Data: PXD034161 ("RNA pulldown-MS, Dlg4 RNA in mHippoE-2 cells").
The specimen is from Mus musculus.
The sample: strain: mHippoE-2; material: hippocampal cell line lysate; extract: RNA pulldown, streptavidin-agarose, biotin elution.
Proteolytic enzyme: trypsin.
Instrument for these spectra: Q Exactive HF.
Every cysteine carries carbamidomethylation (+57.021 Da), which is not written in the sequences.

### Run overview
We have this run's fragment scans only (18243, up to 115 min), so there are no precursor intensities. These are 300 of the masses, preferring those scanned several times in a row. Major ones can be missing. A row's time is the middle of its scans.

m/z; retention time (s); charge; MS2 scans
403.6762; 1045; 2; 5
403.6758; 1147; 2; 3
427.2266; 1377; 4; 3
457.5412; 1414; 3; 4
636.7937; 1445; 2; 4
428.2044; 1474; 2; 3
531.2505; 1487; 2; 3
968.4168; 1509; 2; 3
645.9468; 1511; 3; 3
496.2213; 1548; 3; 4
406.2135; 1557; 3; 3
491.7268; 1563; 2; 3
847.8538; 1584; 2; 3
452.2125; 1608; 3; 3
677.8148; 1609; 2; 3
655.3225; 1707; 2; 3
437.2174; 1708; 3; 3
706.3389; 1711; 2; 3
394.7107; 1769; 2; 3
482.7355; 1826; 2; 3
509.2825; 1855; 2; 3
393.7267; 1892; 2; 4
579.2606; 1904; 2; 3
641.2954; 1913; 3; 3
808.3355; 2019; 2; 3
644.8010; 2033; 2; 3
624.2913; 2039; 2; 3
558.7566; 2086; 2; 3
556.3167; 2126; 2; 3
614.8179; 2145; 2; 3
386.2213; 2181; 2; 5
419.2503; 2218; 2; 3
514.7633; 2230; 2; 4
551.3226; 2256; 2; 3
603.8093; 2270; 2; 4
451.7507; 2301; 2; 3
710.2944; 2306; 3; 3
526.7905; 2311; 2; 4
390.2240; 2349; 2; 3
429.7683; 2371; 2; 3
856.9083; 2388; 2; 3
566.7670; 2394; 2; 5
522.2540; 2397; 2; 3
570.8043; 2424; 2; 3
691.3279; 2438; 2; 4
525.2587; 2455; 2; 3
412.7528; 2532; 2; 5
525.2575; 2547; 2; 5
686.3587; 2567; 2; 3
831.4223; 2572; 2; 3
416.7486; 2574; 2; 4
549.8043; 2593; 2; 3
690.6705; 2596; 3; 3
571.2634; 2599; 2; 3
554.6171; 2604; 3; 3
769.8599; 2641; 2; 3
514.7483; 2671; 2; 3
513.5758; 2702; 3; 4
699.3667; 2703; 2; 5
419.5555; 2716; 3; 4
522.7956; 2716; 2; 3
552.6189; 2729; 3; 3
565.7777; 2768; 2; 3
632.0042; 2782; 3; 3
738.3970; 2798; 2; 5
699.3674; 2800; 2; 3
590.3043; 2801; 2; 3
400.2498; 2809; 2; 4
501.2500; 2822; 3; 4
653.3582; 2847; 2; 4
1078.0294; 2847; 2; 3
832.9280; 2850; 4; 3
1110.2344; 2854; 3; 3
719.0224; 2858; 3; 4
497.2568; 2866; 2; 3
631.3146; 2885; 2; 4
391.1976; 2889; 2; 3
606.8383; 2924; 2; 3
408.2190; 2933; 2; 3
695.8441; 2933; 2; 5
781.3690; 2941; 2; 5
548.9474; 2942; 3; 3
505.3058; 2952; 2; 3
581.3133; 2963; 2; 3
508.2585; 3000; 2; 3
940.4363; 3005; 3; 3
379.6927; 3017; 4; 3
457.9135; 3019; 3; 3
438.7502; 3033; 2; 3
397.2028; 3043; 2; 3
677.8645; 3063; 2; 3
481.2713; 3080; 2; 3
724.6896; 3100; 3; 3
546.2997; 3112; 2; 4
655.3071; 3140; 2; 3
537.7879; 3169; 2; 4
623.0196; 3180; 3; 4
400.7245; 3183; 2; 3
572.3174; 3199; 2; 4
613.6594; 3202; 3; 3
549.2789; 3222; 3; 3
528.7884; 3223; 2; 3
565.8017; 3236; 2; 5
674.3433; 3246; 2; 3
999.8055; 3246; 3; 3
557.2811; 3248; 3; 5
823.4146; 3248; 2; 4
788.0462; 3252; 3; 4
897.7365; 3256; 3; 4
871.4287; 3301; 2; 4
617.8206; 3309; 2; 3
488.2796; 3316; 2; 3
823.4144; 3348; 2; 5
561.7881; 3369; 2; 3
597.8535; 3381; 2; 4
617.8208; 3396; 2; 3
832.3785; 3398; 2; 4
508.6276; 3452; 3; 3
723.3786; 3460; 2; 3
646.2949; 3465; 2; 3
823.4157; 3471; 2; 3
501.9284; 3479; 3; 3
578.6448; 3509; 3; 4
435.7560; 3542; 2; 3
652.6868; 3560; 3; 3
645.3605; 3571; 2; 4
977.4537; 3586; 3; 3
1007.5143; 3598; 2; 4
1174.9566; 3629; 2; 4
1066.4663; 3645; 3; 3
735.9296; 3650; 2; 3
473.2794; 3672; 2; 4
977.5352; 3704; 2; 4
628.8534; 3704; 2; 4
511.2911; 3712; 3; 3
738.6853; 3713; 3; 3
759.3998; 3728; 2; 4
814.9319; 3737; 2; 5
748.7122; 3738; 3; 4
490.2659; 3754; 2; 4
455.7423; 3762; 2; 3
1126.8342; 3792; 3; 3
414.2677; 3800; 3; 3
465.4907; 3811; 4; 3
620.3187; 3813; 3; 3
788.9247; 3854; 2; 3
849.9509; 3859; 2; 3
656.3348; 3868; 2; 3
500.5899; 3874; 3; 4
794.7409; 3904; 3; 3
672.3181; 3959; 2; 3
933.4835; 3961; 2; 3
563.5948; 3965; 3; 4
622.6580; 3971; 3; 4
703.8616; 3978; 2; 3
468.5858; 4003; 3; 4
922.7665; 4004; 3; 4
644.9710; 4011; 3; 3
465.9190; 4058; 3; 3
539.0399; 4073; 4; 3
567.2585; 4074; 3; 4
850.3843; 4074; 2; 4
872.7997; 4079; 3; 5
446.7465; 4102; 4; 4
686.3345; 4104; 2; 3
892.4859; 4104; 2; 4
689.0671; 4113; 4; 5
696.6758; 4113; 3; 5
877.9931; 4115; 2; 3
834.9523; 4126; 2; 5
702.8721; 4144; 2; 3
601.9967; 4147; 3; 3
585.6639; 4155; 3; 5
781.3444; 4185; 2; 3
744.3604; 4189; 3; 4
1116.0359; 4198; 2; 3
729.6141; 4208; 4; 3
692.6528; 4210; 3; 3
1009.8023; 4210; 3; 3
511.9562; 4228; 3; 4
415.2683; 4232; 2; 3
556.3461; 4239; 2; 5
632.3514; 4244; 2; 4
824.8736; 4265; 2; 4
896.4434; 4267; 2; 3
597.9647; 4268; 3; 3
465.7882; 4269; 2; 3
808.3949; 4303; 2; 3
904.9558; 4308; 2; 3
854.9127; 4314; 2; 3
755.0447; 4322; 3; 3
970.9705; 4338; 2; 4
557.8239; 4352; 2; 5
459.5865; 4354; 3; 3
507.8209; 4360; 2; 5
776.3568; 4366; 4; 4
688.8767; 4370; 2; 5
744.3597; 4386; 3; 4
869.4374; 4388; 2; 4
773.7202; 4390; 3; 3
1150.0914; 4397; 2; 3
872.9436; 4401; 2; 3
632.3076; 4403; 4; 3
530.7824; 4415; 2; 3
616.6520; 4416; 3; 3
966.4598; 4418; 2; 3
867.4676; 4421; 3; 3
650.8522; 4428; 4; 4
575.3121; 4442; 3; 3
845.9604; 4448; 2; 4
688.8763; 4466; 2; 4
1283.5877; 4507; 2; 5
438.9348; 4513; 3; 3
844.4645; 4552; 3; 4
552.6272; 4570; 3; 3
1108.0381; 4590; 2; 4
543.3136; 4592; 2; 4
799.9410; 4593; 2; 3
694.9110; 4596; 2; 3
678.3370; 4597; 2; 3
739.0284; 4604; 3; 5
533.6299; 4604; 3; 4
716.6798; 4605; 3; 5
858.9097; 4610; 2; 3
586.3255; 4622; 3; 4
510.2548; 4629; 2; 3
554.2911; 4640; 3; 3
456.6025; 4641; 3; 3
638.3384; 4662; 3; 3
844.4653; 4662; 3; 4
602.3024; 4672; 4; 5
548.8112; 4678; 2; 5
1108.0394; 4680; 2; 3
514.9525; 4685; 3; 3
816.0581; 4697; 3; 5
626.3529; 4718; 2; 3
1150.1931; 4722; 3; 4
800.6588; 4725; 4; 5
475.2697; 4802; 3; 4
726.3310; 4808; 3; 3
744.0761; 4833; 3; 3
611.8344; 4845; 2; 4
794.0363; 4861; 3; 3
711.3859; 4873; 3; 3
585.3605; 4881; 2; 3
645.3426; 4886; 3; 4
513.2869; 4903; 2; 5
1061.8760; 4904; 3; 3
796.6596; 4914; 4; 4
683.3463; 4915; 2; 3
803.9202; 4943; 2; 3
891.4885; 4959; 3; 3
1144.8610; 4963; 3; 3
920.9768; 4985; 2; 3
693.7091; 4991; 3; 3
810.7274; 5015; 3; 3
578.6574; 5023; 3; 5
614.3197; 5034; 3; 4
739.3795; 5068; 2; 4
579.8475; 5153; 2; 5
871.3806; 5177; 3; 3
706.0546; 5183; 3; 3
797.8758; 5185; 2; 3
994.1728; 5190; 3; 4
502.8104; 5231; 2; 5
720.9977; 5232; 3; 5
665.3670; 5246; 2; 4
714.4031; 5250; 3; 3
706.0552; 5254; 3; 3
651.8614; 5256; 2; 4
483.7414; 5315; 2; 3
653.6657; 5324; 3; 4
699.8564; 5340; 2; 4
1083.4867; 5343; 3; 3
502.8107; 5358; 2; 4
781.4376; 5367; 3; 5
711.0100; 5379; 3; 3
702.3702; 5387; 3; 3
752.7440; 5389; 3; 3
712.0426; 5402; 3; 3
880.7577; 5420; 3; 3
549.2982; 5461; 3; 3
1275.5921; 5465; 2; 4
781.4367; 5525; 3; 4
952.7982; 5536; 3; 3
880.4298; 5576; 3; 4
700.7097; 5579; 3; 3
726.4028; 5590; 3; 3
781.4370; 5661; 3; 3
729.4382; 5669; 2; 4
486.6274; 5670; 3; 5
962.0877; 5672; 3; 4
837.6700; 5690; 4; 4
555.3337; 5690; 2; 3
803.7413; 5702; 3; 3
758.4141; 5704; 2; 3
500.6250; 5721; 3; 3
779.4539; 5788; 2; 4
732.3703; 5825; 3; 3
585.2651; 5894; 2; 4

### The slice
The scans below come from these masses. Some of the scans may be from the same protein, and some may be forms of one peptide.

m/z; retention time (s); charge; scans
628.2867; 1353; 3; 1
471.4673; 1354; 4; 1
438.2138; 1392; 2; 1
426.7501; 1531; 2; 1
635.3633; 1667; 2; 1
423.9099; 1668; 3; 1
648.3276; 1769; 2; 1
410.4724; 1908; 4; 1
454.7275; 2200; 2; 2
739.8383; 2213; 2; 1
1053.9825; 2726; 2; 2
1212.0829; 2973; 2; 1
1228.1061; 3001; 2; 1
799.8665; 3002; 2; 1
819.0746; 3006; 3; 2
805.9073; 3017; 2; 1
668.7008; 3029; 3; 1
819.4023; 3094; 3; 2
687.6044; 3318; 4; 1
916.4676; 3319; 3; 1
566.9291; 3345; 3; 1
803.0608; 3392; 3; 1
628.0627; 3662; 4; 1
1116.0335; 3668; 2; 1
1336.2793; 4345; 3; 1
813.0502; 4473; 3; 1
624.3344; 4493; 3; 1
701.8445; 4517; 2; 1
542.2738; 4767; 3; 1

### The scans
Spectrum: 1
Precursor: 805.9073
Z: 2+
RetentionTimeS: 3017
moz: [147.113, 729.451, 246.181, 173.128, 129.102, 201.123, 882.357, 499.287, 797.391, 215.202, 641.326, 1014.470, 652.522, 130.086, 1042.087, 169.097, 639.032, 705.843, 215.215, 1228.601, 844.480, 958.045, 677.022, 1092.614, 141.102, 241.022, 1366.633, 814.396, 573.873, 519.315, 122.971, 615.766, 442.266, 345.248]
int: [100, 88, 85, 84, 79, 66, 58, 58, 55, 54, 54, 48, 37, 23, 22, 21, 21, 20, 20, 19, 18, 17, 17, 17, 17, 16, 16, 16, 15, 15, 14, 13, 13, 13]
Possible identities:
- SLEGENHDPLSSVVK - secure, 99%
Matched peaks: 129.102 = y1-H2O, 130.086 = y1-NH3, 147.113 = y1, 173.128 = a2, 201.123 = b2, 246.181 = y2, 345.248 = y3, 519.315 = y5, 641.326 = y12++, 705.843 = y13++, 729.451 = y7, 797.391 = prec-NH3++, 844.480 = y8, 882.357 = b8

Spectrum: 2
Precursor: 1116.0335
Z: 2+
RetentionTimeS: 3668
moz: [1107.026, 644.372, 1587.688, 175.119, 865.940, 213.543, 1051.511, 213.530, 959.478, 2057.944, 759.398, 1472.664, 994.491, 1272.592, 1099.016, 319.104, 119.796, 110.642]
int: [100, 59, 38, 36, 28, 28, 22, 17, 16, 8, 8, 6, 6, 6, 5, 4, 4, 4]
Possible identities:
- ENQEPLRFEEAEDQVLER - probable, 90%
Matched peaks: 175.119 = y1, 644.372 = y5, 759.398 = y6, 865.940 = y14++, 959.478 = y8, 994.491 = y16++, 1051.511 = y17++, 1107.026 = prec-H2O++, 1272.592 = b10, 1472.664 = b12, 1587.688 = b13

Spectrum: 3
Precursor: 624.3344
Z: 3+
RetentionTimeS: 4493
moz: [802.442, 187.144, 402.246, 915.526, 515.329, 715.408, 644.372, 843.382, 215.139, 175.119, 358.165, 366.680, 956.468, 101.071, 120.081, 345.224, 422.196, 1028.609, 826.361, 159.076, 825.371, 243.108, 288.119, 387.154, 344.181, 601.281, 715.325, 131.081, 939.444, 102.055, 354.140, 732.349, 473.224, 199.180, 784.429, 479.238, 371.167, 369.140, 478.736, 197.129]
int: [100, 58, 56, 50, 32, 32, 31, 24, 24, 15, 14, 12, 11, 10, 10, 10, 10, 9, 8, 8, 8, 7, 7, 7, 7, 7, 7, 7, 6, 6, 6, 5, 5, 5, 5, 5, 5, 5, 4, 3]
Possible identities:
- TLEEQNQLLSAELGGLR - secure, 99%
Matched peaks: 101.071 = imm(Q), 102.055 = imm(E), 131.081 = int(SA-CO), 159.076 = int(SA), 175.119 = y1, 187.144 = a2, 197.129 = b2-H2O, 215.139 = b2, 243.108 = int(QN), 288.119 = int(SAE), 344.181 = b3, 345.224 = y3, 371.167 = int(QNQ), 402.246 = y4, 473.224 = b4, 515.329 = y5, 601.281 = b5, 644.372 = y6, 715.325 = b6, 715.408 = y7, 784.429 = y8-H2O, 802.442 = y8, 825.371 = b7-H2O, 826.361 = b7-NH3, 843.382 = b7, 915.526 = y9, 939.444 = b8-NH3, 956.468 = b8, 1028.609 = y10

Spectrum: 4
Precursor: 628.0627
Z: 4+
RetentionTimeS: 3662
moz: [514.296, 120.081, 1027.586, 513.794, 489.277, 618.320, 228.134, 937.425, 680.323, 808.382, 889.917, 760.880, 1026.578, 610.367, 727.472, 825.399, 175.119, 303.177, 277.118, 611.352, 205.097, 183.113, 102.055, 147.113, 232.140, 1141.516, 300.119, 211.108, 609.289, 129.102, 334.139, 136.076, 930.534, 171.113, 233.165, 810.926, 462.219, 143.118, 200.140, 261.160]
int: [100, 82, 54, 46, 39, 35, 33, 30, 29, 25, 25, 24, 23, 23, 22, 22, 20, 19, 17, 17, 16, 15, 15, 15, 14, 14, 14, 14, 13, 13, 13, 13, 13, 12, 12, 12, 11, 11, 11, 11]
Possible identities:
- EKHEAEVQRDNLAEELESVAGR - probable, 90%
Matched peaks: 102.055 = a1, 175.119 = y1, 228.134 = int(VAG), 232.140 = y2, 303.177 = y3, 489.277 = y5, 618.320 = y6, 760.880 = b13++, 825.399 = b14++, 889.917 = b15++
Likely also present: LGFEQAFDEAK/2 at m/z 627.80, with 147.113 = y1, 171.113 = b2, 462.219 = y4, 609.289 = y5, 680.323 = y6, 808.382 = y7, 937.425 = y8, 1141.516 = y10

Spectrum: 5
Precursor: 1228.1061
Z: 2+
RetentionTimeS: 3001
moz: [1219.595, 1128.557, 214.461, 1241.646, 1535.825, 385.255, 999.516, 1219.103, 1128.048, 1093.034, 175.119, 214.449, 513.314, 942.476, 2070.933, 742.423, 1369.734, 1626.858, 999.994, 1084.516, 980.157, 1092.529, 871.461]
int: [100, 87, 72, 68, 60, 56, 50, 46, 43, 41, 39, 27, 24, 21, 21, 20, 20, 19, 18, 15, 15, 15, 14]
Possible identities:
- SLAGQDQEEQKLEQETQQPLR - secure, 99%
Matched peaks: 175.119 = y1, 385.255 = y3, 513.314 = y4, 742.423 = y6, 871.461 = y7, 942.476 = y15++, 999.516 = y8, 999.994 = y16++, 1084.516 = b19++, 1092.529 = y18++, 1128.048 = y19++, 1128.557 = y9, 1219.103 = prec-H2O++, 1219.595 = prec-NH3++, 1241.646 = y10, 1369.734 = y11, 1626.858 = y13, 2070.933 = b18

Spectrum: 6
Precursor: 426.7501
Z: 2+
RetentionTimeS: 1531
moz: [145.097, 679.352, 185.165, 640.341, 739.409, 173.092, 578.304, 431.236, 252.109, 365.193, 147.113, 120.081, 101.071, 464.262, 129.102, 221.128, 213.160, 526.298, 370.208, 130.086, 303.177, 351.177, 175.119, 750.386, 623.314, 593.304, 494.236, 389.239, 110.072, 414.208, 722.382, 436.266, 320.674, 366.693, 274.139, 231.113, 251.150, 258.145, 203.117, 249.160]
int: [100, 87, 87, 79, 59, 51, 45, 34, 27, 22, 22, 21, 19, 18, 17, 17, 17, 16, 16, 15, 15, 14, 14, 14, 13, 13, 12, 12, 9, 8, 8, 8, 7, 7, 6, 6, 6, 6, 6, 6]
Possible identities:
- IVNHLEK - secure, 98%
Matched peaks: 110.072 = imm(H), 129.102 = y1-H2O, 130.086 = y1-NH3, 147.113 = y1, 185.165 = a2, 213.160 = b2, 251.150 = int(HL), 252.109 = int(NH), 258.145 = y2-H2O, 320.674 = y5++, 351.177 = int(VNH), 365.193 = int(NHL), 370.208 = y6++, 389.239 = y3, 436.266 = a4, 464.262 = b4, 494.236 = int(NHLE), 526.298 = y4, 623.314 = y5-NH3, 640.341 = y5, 722.382 = y6-NH3, 739.409 = y6
Likely also present: TATFQQR/2 at m/z 426.22, with 173.092 = b2, 175.119 = y1, 274.139 = b3, 303.177 = y2, 431.236 = y3, 578.304 = y4, 679.352 = y5, 750.386 = y6

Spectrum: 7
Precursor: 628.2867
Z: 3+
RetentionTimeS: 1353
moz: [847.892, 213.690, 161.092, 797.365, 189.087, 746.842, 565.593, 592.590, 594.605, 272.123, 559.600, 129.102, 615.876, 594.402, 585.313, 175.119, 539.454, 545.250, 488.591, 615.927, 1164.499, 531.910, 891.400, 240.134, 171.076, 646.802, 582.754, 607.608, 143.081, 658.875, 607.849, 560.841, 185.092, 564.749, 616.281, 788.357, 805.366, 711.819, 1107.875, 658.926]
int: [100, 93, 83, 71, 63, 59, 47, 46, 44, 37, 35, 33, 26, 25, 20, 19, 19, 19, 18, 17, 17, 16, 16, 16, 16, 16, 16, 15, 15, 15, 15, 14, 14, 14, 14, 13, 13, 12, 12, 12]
Possible identities:
- TSTTAEKTEEEEKEDR - secure, 99%
Matched peaks: 161.092 = a2, 171.076 = b2-H2O, 175.119 = y1, 189.087 = b2, 272.123 = b3-H2O, 531.910 = y13+++, 565.593 = y14+++, 582.754 = y9++, 594.605 = y15+++, 646.802 = y10++, 746.842 = y12++, 797.365 = b14++, 805.366 = y6, 847.892 = y14++, 891.400 = y15++, 1164.499 = y9

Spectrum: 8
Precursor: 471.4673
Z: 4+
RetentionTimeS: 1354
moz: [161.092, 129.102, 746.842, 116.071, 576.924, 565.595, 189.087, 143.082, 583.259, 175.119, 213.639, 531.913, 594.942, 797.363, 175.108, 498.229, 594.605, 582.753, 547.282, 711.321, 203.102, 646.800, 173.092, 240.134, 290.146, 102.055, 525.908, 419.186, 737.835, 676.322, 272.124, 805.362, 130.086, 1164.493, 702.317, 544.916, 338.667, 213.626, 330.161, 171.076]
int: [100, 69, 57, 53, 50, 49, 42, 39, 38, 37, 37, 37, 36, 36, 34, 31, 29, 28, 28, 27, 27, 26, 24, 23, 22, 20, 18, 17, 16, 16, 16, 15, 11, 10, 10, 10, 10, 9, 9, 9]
Same neutral mass as scan 7, in a different charge state and at about the same time. The peaks in common include that scan's y1, y6, y9, y9++, y10++, y12++, y14+++ and y15+++.
Possible identities:
- TSTTAEKTEEEEKEDR - secure, 99%
Matched peaks: 102.055 = imm(E), 161.092 = a2, 171.076 = b2-H2O, 173.092 = int(TA), 175.108 = int(TT-CO), 175.119 = y1, 189.087 = b2, 203.102 = int(TT), 272.124 = b3-H2O, 290.146 = y2, 338.667 = y5++, 419.186 = y3, 498.229 = y12+++, 531.913 = b14+++, 547.282 = y4, 565.595 = y14+++, 582.753 = y9++, 583.259 = y9++ M+1, 594.605 = y15+++, 594.942 = y15+++ M+1, 646.800 = y10++, 676.322 = y5, 711.321 = y11++, 737.835 = y12-H2O++, 746.842 = y12++, 797.363 = b14++, 805.362 = y6, 1164.493 = y9

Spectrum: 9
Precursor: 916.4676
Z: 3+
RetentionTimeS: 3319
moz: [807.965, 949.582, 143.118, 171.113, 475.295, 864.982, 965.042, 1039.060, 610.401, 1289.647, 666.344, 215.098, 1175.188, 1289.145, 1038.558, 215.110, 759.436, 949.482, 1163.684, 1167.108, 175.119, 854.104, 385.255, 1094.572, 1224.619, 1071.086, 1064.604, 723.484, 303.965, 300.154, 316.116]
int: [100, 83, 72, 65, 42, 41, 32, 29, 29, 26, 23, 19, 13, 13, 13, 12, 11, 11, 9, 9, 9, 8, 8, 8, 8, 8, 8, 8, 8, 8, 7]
Possible identities:
- AVEDEQM(ox)TVNPPEKVDPELPKPLR - secure, 99%
Matched peaks: 143.118 = a2, 171.113 = b2, 175.119 = y1, 300.154 = b3, 385.255 = y3, 475.295 = y8++, 610.401 = y5, 666.344 = int(PPEKVD), 723.484 = y6, 759.436 = y13++, 807.965 = y14++, 864.982 = y15++, 949.582 = y8, 965.042 = y17++, 1038.558 = y18++, 1039.060 = y18++ M+1, 1064.604 = y9, 1163.684 = y10, 1167.108 = y20++, 1224.619 = y21++, 1289.145 = y22++, 1289.647 = y22++ M+1

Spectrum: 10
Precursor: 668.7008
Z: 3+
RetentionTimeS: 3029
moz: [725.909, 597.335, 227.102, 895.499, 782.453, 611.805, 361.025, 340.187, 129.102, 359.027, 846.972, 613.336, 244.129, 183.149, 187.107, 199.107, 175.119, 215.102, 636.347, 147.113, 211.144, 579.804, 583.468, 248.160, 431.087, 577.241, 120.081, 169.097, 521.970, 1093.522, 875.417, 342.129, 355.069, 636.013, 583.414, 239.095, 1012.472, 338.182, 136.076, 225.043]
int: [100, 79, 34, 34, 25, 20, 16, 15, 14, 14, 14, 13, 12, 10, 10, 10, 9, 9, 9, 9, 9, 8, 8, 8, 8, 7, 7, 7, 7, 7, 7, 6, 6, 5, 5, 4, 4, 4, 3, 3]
Possible identities:
- VDPELPKPLRNDQEVVR - probable, 90%
Matched peaks: 175.119 = y1, 187.107 = a2, 215.102 = b2, 340.187 = int(PEL), 342.129 = int(DPE), 597.335 = y15+++, 613.336 = y10++, 725.909 = y12++, 782.453 = y13++, 846.972 = y14++, 895.499 = y15++

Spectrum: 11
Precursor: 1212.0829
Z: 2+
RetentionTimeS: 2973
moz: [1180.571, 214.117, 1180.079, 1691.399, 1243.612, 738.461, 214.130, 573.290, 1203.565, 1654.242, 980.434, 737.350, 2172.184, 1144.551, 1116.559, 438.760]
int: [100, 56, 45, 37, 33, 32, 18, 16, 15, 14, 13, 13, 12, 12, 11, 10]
Possible identities:
- SLDKENQESLVSLNEGGM(ox)ETVK - uncertain, 60%
Matched peaks: 573.290 = b5, 737.350 = y7, 980.434 = y9, 1116.559 = a10, 1144.551 = b10, 1180.079 = prec-CH4SO++, 1180.571 = y11, 1203.565 = prec-NH3++, 1243.612 = b11

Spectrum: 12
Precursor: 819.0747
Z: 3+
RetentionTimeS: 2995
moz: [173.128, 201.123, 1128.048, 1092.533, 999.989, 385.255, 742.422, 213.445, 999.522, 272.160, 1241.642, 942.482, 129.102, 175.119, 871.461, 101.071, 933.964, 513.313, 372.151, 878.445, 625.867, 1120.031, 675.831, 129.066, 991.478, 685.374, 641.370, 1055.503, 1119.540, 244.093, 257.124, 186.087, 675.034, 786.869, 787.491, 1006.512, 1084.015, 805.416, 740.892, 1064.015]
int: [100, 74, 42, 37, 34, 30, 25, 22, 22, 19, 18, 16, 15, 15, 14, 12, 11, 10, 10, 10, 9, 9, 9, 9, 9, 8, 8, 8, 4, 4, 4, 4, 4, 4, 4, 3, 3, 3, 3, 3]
The same neutral mass as scan 5, at another charge and at about the same time. Shared peaks include that scan's y6, y7, y8, y10, y15++, y16++, y18++ and y19++.
Possible identities:
- SLAGQDQEEQKLEQETQQPLR - secure, 99%
Matched peaks: 101.071 = imm(Q), 129.066 = int(AG), 173.128 = a2, 175.119 = y1, 186.087 = int(GQ), 201.123 = b2, 244.093 = int(QD), 257.124 = int(QQ), 272.160 = b3, 372.151 = int(QDQ), 385.255 = y3, 513.313 = y4, 641.370 = y5, 685.374 = y11++, 740.892 = y12-NH3++, 742.422 = y6, 805.416 = y13-NH3++, 871.461 = y7, 878.445 = y14++, 933.964 = y15-NH3++, 942.482 = y15++, 991.478 = y16-NH3++, 999.522 = y8, 999.989 = y16++, 1055.503 = y17-NH3++, 1064.015 = y17++, 1084.015 = y18-NH3++, 1092.533 = y18++, 1119.540 = y19-NH3++, 1128.048 = y19++, 1241.642 = y10

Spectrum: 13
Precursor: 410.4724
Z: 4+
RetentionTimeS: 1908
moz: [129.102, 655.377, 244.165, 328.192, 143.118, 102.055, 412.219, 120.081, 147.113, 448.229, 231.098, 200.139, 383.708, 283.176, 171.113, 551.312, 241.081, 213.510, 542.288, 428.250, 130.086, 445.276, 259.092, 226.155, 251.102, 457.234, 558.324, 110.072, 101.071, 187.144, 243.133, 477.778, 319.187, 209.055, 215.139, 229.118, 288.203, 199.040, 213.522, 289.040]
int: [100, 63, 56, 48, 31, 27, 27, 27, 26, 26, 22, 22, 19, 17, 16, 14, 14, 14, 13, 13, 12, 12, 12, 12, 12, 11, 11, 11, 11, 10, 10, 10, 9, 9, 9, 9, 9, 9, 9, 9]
Possible identities:
- AKIDQGLEEPGKEPK - secure, 99%
Matched peaks: 101.071 = imm(Q), 102.055 = imm(E), 129.102 = y1-H2O, 130.086 = y1-NH3, 143.118 = int(GL-CO), 147.113 = y1, 171.113 = int(GL), 200.139 = b2, 215.139 = int(LE-CO), 226.155 = y2-H2O, 229.118 = int(ID), 231.098 = int(EE-CO), 241.081 = int(EE-H2O), 243.133 = int(LE), 244.165 = y2, 259.092 = int(EE), 283.176 = int(PGK), 319.187 = y6-H2O++, 328.192 = y6++, 383.708 = y7-H2O++, 412.219 = int(EPGK), 428.250 = b4, 448.229 = y8-H2O++, 457.234 = y8++, 542.288 = y10++, 558.324 = y5, 655.377 = y6

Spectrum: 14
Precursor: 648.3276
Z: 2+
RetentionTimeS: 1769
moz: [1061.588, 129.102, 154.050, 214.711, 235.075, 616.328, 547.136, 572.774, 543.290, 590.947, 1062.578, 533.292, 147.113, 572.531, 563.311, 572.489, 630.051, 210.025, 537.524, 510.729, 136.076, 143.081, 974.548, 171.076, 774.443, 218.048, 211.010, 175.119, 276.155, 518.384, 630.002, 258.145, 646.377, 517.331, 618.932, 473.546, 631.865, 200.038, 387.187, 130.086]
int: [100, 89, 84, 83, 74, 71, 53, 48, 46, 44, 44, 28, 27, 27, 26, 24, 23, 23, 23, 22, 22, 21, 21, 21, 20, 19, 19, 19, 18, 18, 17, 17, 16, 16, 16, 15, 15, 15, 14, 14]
Possible identities:
- SM(ox)SSLQIKEEK - secure, 99%
Matched peaks: 129.102 = y1-H2O, 130.086 = y1-NH3, 147.113 = y1, 171.076 = b2-CH4SO, 235.075 = b2, 258.145 = y2-H2O, 276.155 = y2, 387.187 = y3-H2O, 533.292 = y4, 616.328 = prec-CH4SO++, 646.377 = y5, 974.548 = y8, 1061.588 = y9

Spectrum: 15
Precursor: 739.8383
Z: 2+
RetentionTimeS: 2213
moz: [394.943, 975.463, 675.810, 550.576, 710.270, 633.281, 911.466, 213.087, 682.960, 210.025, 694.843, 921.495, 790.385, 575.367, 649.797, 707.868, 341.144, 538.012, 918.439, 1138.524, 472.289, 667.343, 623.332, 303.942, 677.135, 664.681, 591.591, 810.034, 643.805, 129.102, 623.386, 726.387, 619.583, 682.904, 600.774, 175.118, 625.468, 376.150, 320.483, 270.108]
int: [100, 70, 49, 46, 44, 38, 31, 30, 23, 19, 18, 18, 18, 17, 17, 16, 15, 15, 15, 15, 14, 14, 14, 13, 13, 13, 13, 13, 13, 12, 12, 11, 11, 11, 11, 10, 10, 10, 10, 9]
Possible identities:
- AGPDYGQGM(ox)NPISR - secure, 99%
Matched peaks: 175.118 = y1, 270.108 = int(GPD), 341.144 = b4, 376.150 = int(PDY), 472.289 = y4, 643.805 = y12-CH4SO++, 675.810 = y12++, 726.387 = y7-CH4SO, 790.385 = y7, 911.466 = y9-CH4SO, 918.439 = y8, 975.463 = y9, 1138.524 = y10

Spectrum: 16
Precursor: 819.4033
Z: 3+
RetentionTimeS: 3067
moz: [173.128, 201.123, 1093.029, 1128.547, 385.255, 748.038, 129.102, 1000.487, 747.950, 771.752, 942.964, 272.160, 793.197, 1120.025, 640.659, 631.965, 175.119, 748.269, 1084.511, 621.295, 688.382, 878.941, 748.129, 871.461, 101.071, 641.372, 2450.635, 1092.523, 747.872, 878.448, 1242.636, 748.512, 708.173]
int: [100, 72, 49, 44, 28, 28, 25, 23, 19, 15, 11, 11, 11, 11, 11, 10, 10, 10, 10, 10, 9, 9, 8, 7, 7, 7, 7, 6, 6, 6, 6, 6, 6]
Against scan 12, the neutral mass is about 0.99 Da heavier. Recurring here: that scan's b2, b3, y1, y3, y5 and y7. Moved by the same mass, divided by the ion's charge: scan 12's y10 to 1242.636, y14++ to 878.941, y15++ to 942.964, y18++ to 1093.029, y19++ to 1128.547.
Possible identities:
- SLAGQDQEEQKLEQ(deam)ETQQPLR - probable, 85%
- SLAGQDQ(deam)EEQKLEQETQQPLR - outside chance, 5%
Matched peaks (top candidate): 101.071 = imm(Q), 173.128 = a2, 175.119 = y1, 201.123 = b2, 272.160 = b3, 385.255 = y3, 641.372 = y5, 871.461 = y7, 878.941 = y14++, 942.964 = y15++, 1084.511 = y18-NH3++, 1093.029 = y18++, 1120.025 = y19-NH3++, 1128.547 = y19++, 1242.636 = y10

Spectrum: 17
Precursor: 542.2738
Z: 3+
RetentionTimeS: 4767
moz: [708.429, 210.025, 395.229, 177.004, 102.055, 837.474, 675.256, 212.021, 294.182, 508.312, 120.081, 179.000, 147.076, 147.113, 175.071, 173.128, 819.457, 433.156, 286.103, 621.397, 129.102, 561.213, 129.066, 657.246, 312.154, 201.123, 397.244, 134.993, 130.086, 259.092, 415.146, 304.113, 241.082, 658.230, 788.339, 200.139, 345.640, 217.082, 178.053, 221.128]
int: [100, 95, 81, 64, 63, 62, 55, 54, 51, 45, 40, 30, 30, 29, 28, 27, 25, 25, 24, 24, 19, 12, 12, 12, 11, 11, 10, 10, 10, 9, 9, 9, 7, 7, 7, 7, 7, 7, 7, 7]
Possible identities:
- SSEEQNLESLITFK - secure, 99%
Matched peaks: 102.055 = imm(E), 120.081 = imm(F), 129.102 = y1-H2O, 130.086 = y1-NH3, 147.076 = a2, 147.113 = y1, 173.128 = int(SL-CO), 175.071 = b2, 201.123 = int(SL), 217.082 = int(SE), 241.082 = int(EE-H2O), 259.092 = int(EE), 286.103 = b3-H2O, 294.182 = y2, 304.113 = b3, 395.229 = y3, 415.146 = b4-H2O, 433.156 = b4, 508.312 = y4, 561.213 = b5, 621.397 = y5, 657.246 = b6-H2O, 658.230 = b6-NH3, 675.256 = b6, 708.429 = y6, 788.339 = b7, 819.457 = y7-H2O, 837.474 = y7

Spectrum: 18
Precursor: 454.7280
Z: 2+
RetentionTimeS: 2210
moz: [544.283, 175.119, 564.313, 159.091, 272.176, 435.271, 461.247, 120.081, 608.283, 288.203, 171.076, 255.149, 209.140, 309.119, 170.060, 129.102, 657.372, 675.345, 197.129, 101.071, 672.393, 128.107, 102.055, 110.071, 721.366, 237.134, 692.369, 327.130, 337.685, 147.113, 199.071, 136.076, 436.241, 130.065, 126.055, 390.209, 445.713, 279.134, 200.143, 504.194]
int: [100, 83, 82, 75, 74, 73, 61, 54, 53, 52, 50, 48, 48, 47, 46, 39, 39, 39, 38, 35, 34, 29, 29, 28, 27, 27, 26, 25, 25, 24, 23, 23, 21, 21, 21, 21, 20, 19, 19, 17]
Possible identities:
- ESQEFLR - secure, 99%
Matched peaks: 101.071 = imm(Q), 102.055 = a1, 120.081 = imm(F), 175.119 = y1, 199.071 = b2-H2O, 288.203 = y2, 327.130 = b3-H2O, 337.685 = y5-H2O++, 390.209 = y6++, 435.271 = y3, 564.313 = y4, 675.345 = y5-NH3, 692.369 = y5

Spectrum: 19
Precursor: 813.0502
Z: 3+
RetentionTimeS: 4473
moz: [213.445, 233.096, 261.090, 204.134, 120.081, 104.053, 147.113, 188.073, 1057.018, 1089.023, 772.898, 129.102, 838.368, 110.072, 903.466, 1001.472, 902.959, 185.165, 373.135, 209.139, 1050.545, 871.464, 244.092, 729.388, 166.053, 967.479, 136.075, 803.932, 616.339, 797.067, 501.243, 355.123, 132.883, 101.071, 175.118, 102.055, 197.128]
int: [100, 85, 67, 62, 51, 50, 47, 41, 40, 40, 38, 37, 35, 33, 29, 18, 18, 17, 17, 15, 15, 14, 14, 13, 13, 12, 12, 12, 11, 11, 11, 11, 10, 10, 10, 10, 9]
Possible identities:
- MEDQELM(ox)SPEHTLETVSFLGK - probable, 90%
Matched peaks: 101.071 = imm(Q), 102.055 = imm(E), 104.053 = imm(M), 110.072 = imm(H), 120.081 = imm(F), 129.102 = y1-H2O, 147.113 = y1, 204.134 = y2, 233.096 = a2, 244.092 = int(DQ), 261.090 = b2, 355.123 = int(EDQ-H2O), 373.135 = int(EDQ), 616.339 = y11++, 729.388 = y13++, 772.898 = y14++, 902.959 = y16++, 903.466 = y16++ M+1, 967.479 = y17++, 1057.018 = y19-CH4SO++, 1089.023 = y19++

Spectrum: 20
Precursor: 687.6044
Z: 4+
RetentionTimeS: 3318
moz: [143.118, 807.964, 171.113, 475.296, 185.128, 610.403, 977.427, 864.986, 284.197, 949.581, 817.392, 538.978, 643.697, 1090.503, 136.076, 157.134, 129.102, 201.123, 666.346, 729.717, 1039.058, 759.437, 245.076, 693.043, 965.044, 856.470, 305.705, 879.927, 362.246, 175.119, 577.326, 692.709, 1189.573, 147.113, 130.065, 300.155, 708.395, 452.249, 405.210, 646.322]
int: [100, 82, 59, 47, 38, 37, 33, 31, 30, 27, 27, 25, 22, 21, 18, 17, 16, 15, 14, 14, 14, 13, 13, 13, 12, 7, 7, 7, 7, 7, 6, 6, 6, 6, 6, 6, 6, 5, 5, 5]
The same neutral mass as scan 9, in a different charge state and at about the same time. The peaks in common include scan 9's y1, y5, y8, y8++, y13++, y14++, y15++ and y17++.
Possible identities:
- AVEDEQM(ox)TVNPPEKVDPELPKPLR - probable, 90%
Matched peaks: 143.118 = a2, 171.113 = b2, 175.119 = y1, 201.123 = int(TV), 245.076 = int(ED), 300.155 = b3, 305.705 = y5++, 362.246 = y6++, 452.249 = int(PPEK), 475.296 = y8++, 538.978 = y14+++, 610.403 = y5, 643.697 = y17+++, 666.346 = int(PPEKVD), 692.709 = y18+++, 693.043 = y18+++ M+1, 759.437 = y13++, 807.964 = y14++, 856.470 = y15-NH3++, 864.986 = y15++, 949.581 = y8, 965.044 = y17++
Likely also present: AIVICPTDEDLK/2 at m/z 687.35, with 147.113 = y1, 185.128 = b2, 284.197 = b3, 817.392 = y7, 977.427 = y8, 1090.503 = y9, 1189.573 = y10

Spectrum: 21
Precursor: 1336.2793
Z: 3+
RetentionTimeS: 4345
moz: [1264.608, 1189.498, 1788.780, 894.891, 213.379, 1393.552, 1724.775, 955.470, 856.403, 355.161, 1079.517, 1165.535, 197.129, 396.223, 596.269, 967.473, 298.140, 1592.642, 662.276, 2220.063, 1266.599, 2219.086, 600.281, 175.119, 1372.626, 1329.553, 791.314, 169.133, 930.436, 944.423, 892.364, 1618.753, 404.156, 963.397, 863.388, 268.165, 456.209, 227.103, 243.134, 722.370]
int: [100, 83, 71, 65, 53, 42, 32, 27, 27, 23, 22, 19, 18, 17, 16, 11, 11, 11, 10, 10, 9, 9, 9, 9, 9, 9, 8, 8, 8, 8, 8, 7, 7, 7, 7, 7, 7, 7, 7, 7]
Possible identities:
- VPAEPLDDLEGQPEQTGTLEVPVAQGM(ox)PEATEQDEDR - probable, 90%
Matched peaks: 169.133 = a2, 175.119 = y1, 197.129 = b2, 227.103 = int(EP), 243.134 = int(LE), 268.165 = b3, 298.140 = int(PAE), 355.161 = int(QPE), 396.223 = int(PVAQ), 456.209 = int(PEQT), 600.281 = int(PVAQGM(ox)), 662.276 = y5, 722.370 = b7, 791.314 = y6, 892.364 = y7, 894.891 = y16++, 944.423 = y17++, 963.397 = y8, 1079.517 = b10, 1189.498 = y10, 1264.608 = b12, 1329.553 = y12-CH4SO, 1393.552 = y12, 1592.642 = y14, 1618.753 = b15, 1724.775 = y16-CH4SO, 1788.780 = y16, 2219.086 = b21

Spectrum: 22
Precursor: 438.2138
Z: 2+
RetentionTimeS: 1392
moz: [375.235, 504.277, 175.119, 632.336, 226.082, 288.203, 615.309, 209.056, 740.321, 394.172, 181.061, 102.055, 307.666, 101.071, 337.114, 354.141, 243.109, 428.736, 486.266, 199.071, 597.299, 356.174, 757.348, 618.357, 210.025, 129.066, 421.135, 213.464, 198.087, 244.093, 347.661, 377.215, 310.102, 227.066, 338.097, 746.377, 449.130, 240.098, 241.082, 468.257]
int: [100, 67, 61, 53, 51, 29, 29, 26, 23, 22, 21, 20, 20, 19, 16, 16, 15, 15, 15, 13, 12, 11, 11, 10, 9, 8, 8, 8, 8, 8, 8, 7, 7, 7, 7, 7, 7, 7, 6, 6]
Possible identities:
- ENQESLR - secure, 99%
Matched peaks: 101.071 = imm(Q), 102.055 = a1, 175.119 = y1, 226.082 = b2-H2O, 227.066 = b2-NH3, 243.109 = int(NQ), 244.093 = b2, 288.203 = y2, 307.666 = y5-H2O++, 354.141 = b3-H2O, 375.235 = y3, 486.266 = y4-H2O, 504.277 = y4, 615.309 = y5-NH3, 632.336 = y5, 746.377 = y6

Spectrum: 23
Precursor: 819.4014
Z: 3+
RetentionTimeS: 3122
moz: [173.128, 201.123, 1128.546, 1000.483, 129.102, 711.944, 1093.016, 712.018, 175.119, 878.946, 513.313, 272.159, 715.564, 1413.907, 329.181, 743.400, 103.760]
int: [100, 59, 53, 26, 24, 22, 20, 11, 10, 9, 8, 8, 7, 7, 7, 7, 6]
Same precursor as scan 16. A modification may sit on another residue here, which would move the fragments between the two sites. Recurring here: that scan's b2, b3, y1, y14++, y18++ and y19++.
Possible identities:
- SLAGQDQEEQKLEQETQ(deam)QPLR - favoured, 80%
Matched peaks: 173.128 = a2, 175.119 = y1, 201.123 = b2, 272.159 = b3, 329.181 = b4, 513.313 = y4, 743.400 = y6, 878.946 = y14++, 1000.483 = y16++, 1093.016 = y18++, 1128.546 = y19++

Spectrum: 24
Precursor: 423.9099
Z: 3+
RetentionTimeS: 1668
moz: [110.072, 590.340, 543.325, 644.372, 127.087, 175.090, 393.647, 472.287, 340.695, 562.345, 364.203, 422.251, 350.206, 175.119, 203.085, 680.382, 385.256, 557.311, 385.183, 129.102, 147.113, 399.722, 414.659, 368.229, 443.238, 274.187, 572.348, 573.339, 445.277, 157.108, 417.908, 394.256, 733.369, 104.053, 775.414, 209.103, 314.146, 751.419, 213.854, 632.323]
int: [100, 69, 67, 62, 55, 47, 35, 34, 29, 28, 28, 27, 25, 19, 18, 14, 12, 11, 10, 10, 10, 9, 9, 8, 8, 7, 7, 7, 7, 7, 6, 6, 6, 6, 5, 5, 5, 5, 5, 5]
Possible identities:
- RPPAPAHASPIR - secure, 99%
Matched peaks: 110.072 = imm(H), 157.108 = y1-H2O, 175.119 = y1, 209.103 = int(AH), 340.695 = y6++, 364.203 = b7++, 368.229 = y3-NH3, 385.256 = y3, 394.256 = a4, 399.722 = b8++, 417.908 = prec-H2O+++, 422.251 = b4, 443.238 = b9++, 472.287 = y4, 543.325 = y5, 557.311 = y11++, 562.345 = a6, 590.340 = b6, 680.382 = y6, 751.419 = y7

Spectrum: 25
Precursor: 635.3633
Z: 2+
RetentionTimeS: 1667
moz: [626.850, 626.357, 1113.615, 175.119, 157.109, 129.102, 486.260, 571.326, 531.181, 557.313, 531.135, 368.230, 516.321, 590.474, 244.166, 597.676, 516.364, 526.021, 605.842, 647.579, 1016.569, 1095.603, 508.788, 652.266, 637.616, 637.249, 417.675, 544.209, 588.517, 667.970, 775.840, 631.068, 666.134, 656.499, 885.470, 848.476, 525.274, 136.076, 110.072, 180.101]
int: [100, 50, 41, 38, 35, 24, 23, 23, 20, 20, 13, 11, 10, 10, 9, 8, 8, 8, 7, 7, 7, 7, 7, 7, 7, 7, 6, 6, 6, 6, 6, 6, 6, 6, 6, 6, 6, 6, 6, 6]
Possible identities:
- RPPAPAHASPIR - probable, 90%
Matched peaks: 110.072 = imm(H), 157.109 = y1-H2O, 175.119 = y1, 368.230 = y3-NH3, 508.788 = y10++, 557.313 = y11++, 626.357 = prec-H2O++, 626.850 = prec-NH3++, 848.476 = y8, 885.470 = b9, 1016.569 = y10, 1095.603 = b11, 1113.615 = y11

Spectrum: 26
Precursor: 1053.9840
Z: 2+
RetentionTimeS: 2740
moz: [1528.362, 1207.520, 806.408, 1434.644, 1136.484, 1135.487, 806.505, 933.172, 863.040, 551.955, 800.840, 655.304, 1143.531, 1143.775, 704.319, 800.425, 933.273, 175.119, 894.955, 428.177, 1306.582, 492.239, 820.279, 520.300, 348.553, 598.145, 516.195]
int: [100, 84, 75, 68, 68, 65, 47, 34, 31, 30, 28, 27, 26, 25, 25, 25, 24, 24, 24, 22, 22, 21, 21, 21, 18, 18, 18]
Possible identities: unknown

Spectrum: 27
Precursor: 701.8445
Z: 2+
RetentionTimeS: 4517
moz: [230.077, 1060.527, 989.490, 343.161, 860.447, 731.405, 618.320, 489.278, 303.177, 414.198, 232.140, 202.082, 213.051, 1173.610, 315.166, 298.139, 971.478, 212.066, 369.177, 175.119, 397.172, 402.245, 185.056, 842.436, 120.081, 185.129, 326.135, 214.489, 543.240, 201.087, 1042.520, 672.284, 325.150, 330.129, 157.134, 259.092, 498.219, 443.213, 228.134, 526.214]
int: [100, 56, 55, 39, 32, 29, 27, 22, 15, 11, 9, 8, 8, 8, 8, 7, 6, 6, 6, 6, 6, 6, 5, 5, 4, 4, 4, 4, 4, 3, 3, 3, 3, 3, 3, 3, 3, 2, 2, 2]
Compared with scan 4, this peptide measures about 1106.55 Da lighter. The peaks in common include that scan's y1, y2, y3, y5 and y6.
Possible identities:
- DNLAEELESVAGR - secure, 99%
Matched peaks: 157.134 = int(LA-CO), 175.119 = y1, 185.129 = int(LA), 201.087 = int(AE), 202.082 = a2, 212.066 = b2-H2O, 213.051 = b2-NH3, 228.134 = int(NL), 230.077 = b2, 232.140 = y2, 259.092 = int(EE), 303.177 = y3, 315.166 = a3, 325.150 = b3-H2O, 326.135 = b3-NH3, 330.129 = int(AEE), 343.161 = b3, 397.172 = b4-NH3, 402.245 = y4, 414.198 = b4, 443.213 = int(LAEE), 489.278 = y5, 526.214 = b5-NH3, 543.240 = b5, 618.320 = y6, 672.284 = b6, 731.405 = y7, 842.436 = y8-H2O, 860.447 = y8, 971.478 = y9-H2O, 989.490 = y9, 1042.520 = y10-H2O, 1060.527 = y10, 1173.610 = y11

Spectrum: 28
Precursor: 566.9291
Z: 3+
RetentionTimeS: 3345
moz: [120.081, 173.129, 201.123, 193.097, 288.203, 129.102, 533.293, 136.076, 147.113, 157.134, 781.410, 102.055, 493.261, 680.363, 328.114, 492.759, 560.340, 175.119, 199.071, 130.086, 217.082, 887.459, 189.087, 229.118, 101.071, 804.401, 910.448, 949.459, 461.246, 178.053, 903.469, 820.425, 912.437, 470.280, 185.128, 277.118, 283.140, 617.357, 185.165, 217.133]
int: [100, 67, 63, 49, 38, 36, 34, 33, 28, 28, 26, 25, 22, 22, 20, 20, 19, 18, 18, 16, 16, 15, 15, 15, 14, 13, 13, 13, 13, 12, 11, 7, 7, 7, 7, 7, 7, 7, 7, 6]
Possible identities:
- SLEDESQETFGSLEK - probable, 90%
Matched peaks: 101.071 = imm(Q), 102.055 = imm(E), 120.081 = imm(F), 129.102 = y1-H2O, 130.086 = y1-NH3, 147.113 = y1, 173.129 = a2, 189.087 = int(ES-CO), 199.071 = int(ES-H2O), 201.123 = b2, 217.082 = int(ES), 533.293 = y5, 680.363 = y6, 781.410 = y7, 910.448 = y8

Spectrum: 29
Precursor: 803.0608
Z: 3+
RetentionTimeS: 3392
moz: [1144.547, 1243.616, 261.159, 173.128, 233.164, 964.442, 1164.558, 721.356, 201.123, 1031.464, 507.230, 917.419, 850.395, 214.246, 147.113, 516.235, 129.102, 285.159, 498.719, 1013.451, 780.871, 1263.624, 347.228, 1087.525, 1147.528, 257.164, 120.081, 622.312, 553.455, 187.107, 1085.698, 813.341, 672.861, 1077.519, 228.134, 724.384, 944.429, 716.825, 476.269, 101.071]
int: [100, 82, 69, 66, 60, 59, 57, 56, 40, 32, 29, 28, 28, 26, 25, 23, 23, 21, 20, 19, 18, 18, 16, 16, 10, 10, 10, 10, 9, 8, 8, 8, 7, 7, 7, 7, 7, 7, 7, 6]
Possible identities:
- SLDKENQESLVSLNEGGMETVK - secure, 99%
Matched peaks: 101.071 = imm(Q), 129.102 = y1-H2O, 147.113 = y1, 173.128 = a2, 187.107 = int(VS), 201.123 = b2, 228.134 = int(LN), 347.228 = y3, 476.269 = y4, 507.230 = b9-H2O++, 516.235 = b9++, 622.312 = b11++, 721.356 = y7, 850.395 = y8, 944.429 = b8, 964.442 = y9, 1013.451 = b9-H2O, 1031.464 = b9, 1077.519 = y10, 1144.547 = b10, 1147.528 = y11-NH3, 1164.558 = y11, 1243.616 = b11, 1263.624 = y12

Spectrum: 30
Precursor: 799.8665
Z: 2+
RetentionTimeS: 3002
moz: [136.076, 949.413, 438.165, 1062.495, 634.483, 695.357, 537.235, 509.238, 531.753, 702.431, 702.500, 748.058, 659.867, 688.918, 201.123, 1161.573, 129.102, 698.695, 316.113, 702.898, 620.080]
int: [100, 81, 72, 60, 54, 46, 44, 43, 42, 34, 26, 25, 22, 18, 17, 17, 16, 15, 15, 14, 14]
Possible identities:
- (pyro)-QYYVLCNNREEK - probable, 90%
Matched peaks: 129.102 = y1-H2O, 136.076 = imm(Y), 438.165 = b3, 509.238 = a4, 531.753 = y8++, 537.235 = b4, 949.413 = y7, 1062.495 = y8, 1161.573 = y9

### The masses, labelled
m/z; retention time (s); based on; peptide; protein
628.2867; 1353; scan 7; TSTTAEKTEEEEKEDR; Ddx19a
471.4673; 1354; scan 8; TSTTAEKTEEEEKEDR; Ddx19a
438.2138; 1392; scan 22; ENQESLR; Nes
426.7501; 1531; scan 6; IVNHLEK; Nes
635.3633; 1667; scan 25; RPPAPAHASPIR; Nes
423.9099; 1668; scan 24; RPPAPAHASPIR; Nes
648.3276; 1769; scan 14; SM(ox)SSLQIKEEK; Ddx19a
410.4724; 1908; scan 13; AKIDQGLEEPGKEPK; Nes
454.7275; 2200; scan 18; ESQEFLR; Nes
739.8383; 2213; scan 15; AGPDYGQGM(ox)NPISR; Stau2
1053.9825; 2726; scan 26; not assigned; -
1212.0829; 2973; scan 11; SLDKENQESLVSLNEGGM(ox)ETVK (uncertain); Nes, if the peptide is right
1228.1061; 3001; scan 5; SLAGQDQEEQKLEQETQQPLR; Nes
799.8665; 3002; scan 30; (pyro)-QYYVLCNNREEK; Ddx19a
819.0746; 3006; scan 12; SLAGQDQEEQKLEQETQQPLR; Nes
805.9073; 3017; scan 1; SLEGENHDPLSSVVK; Nes
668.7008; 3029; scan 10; VDPELPKPLRNDQEVVR; Nes
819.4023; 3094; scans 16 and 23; SLAGQDQEEQKLEQ(deam)ETQQPLR (site uncertain); Nes
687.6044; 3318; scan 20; AVEDEQM(ox)TVNPPEKVDPELPKPLR; Nes
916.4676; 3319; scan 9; AVEDEQM(ox)TVNPPEKVDPELPKPLR; Nes
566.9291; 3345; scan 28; SLEDESQETFGSLEK; Nes
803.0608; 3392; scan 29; SLDKENQESLVSLNEGGMETVK; Nes
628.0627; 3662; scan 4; EKHEAEVQRDNLAEELESVAGR; Nes
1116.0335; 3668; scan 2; ENQEPLRFEEAEDQVLER; Nes
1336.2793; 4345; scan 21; VPAEPLDDLEGQPEQTGTLEVPVAQGM(ox)PEATEQDEDR; Nes
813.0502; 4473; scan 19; MEDQELM(ox)SPEHTLETVSFLGK; Nes
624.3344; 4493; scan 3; TLEEQNQLLSAELGGLR; Nes
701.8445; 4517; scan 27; DNLAEELESVAGR; Nes
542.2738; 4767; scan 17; SSEEQNLESLITFK; Nes

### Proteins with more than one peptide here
- Scans 1, 2, 3, 4, 5, 6, 9, 10, 12, 13, 16, 17, 18, 19, 20, 21, 22, 24, 25, 27, 28 and 29: 18 peptides of Nestin (Nes, Q6P5H2). These scans cover residues 28-44, 73-94, 161-172, 616-636, 644-657, 702-719, 834-840, 949-962, 977-991, 1010-1024, 1032-1105, 1298-1334 and 1388-1402 of its 1864 residues. Scans 11 and 23 may belong here too.
- Scans 7, 8, 14 and 30: 3 peptides of ATP-dependent RNA helicase DDX19A (Ddx19a, Q61655). These scans cover residues 19-29, 40-55 and 308-319 of its 478 residues.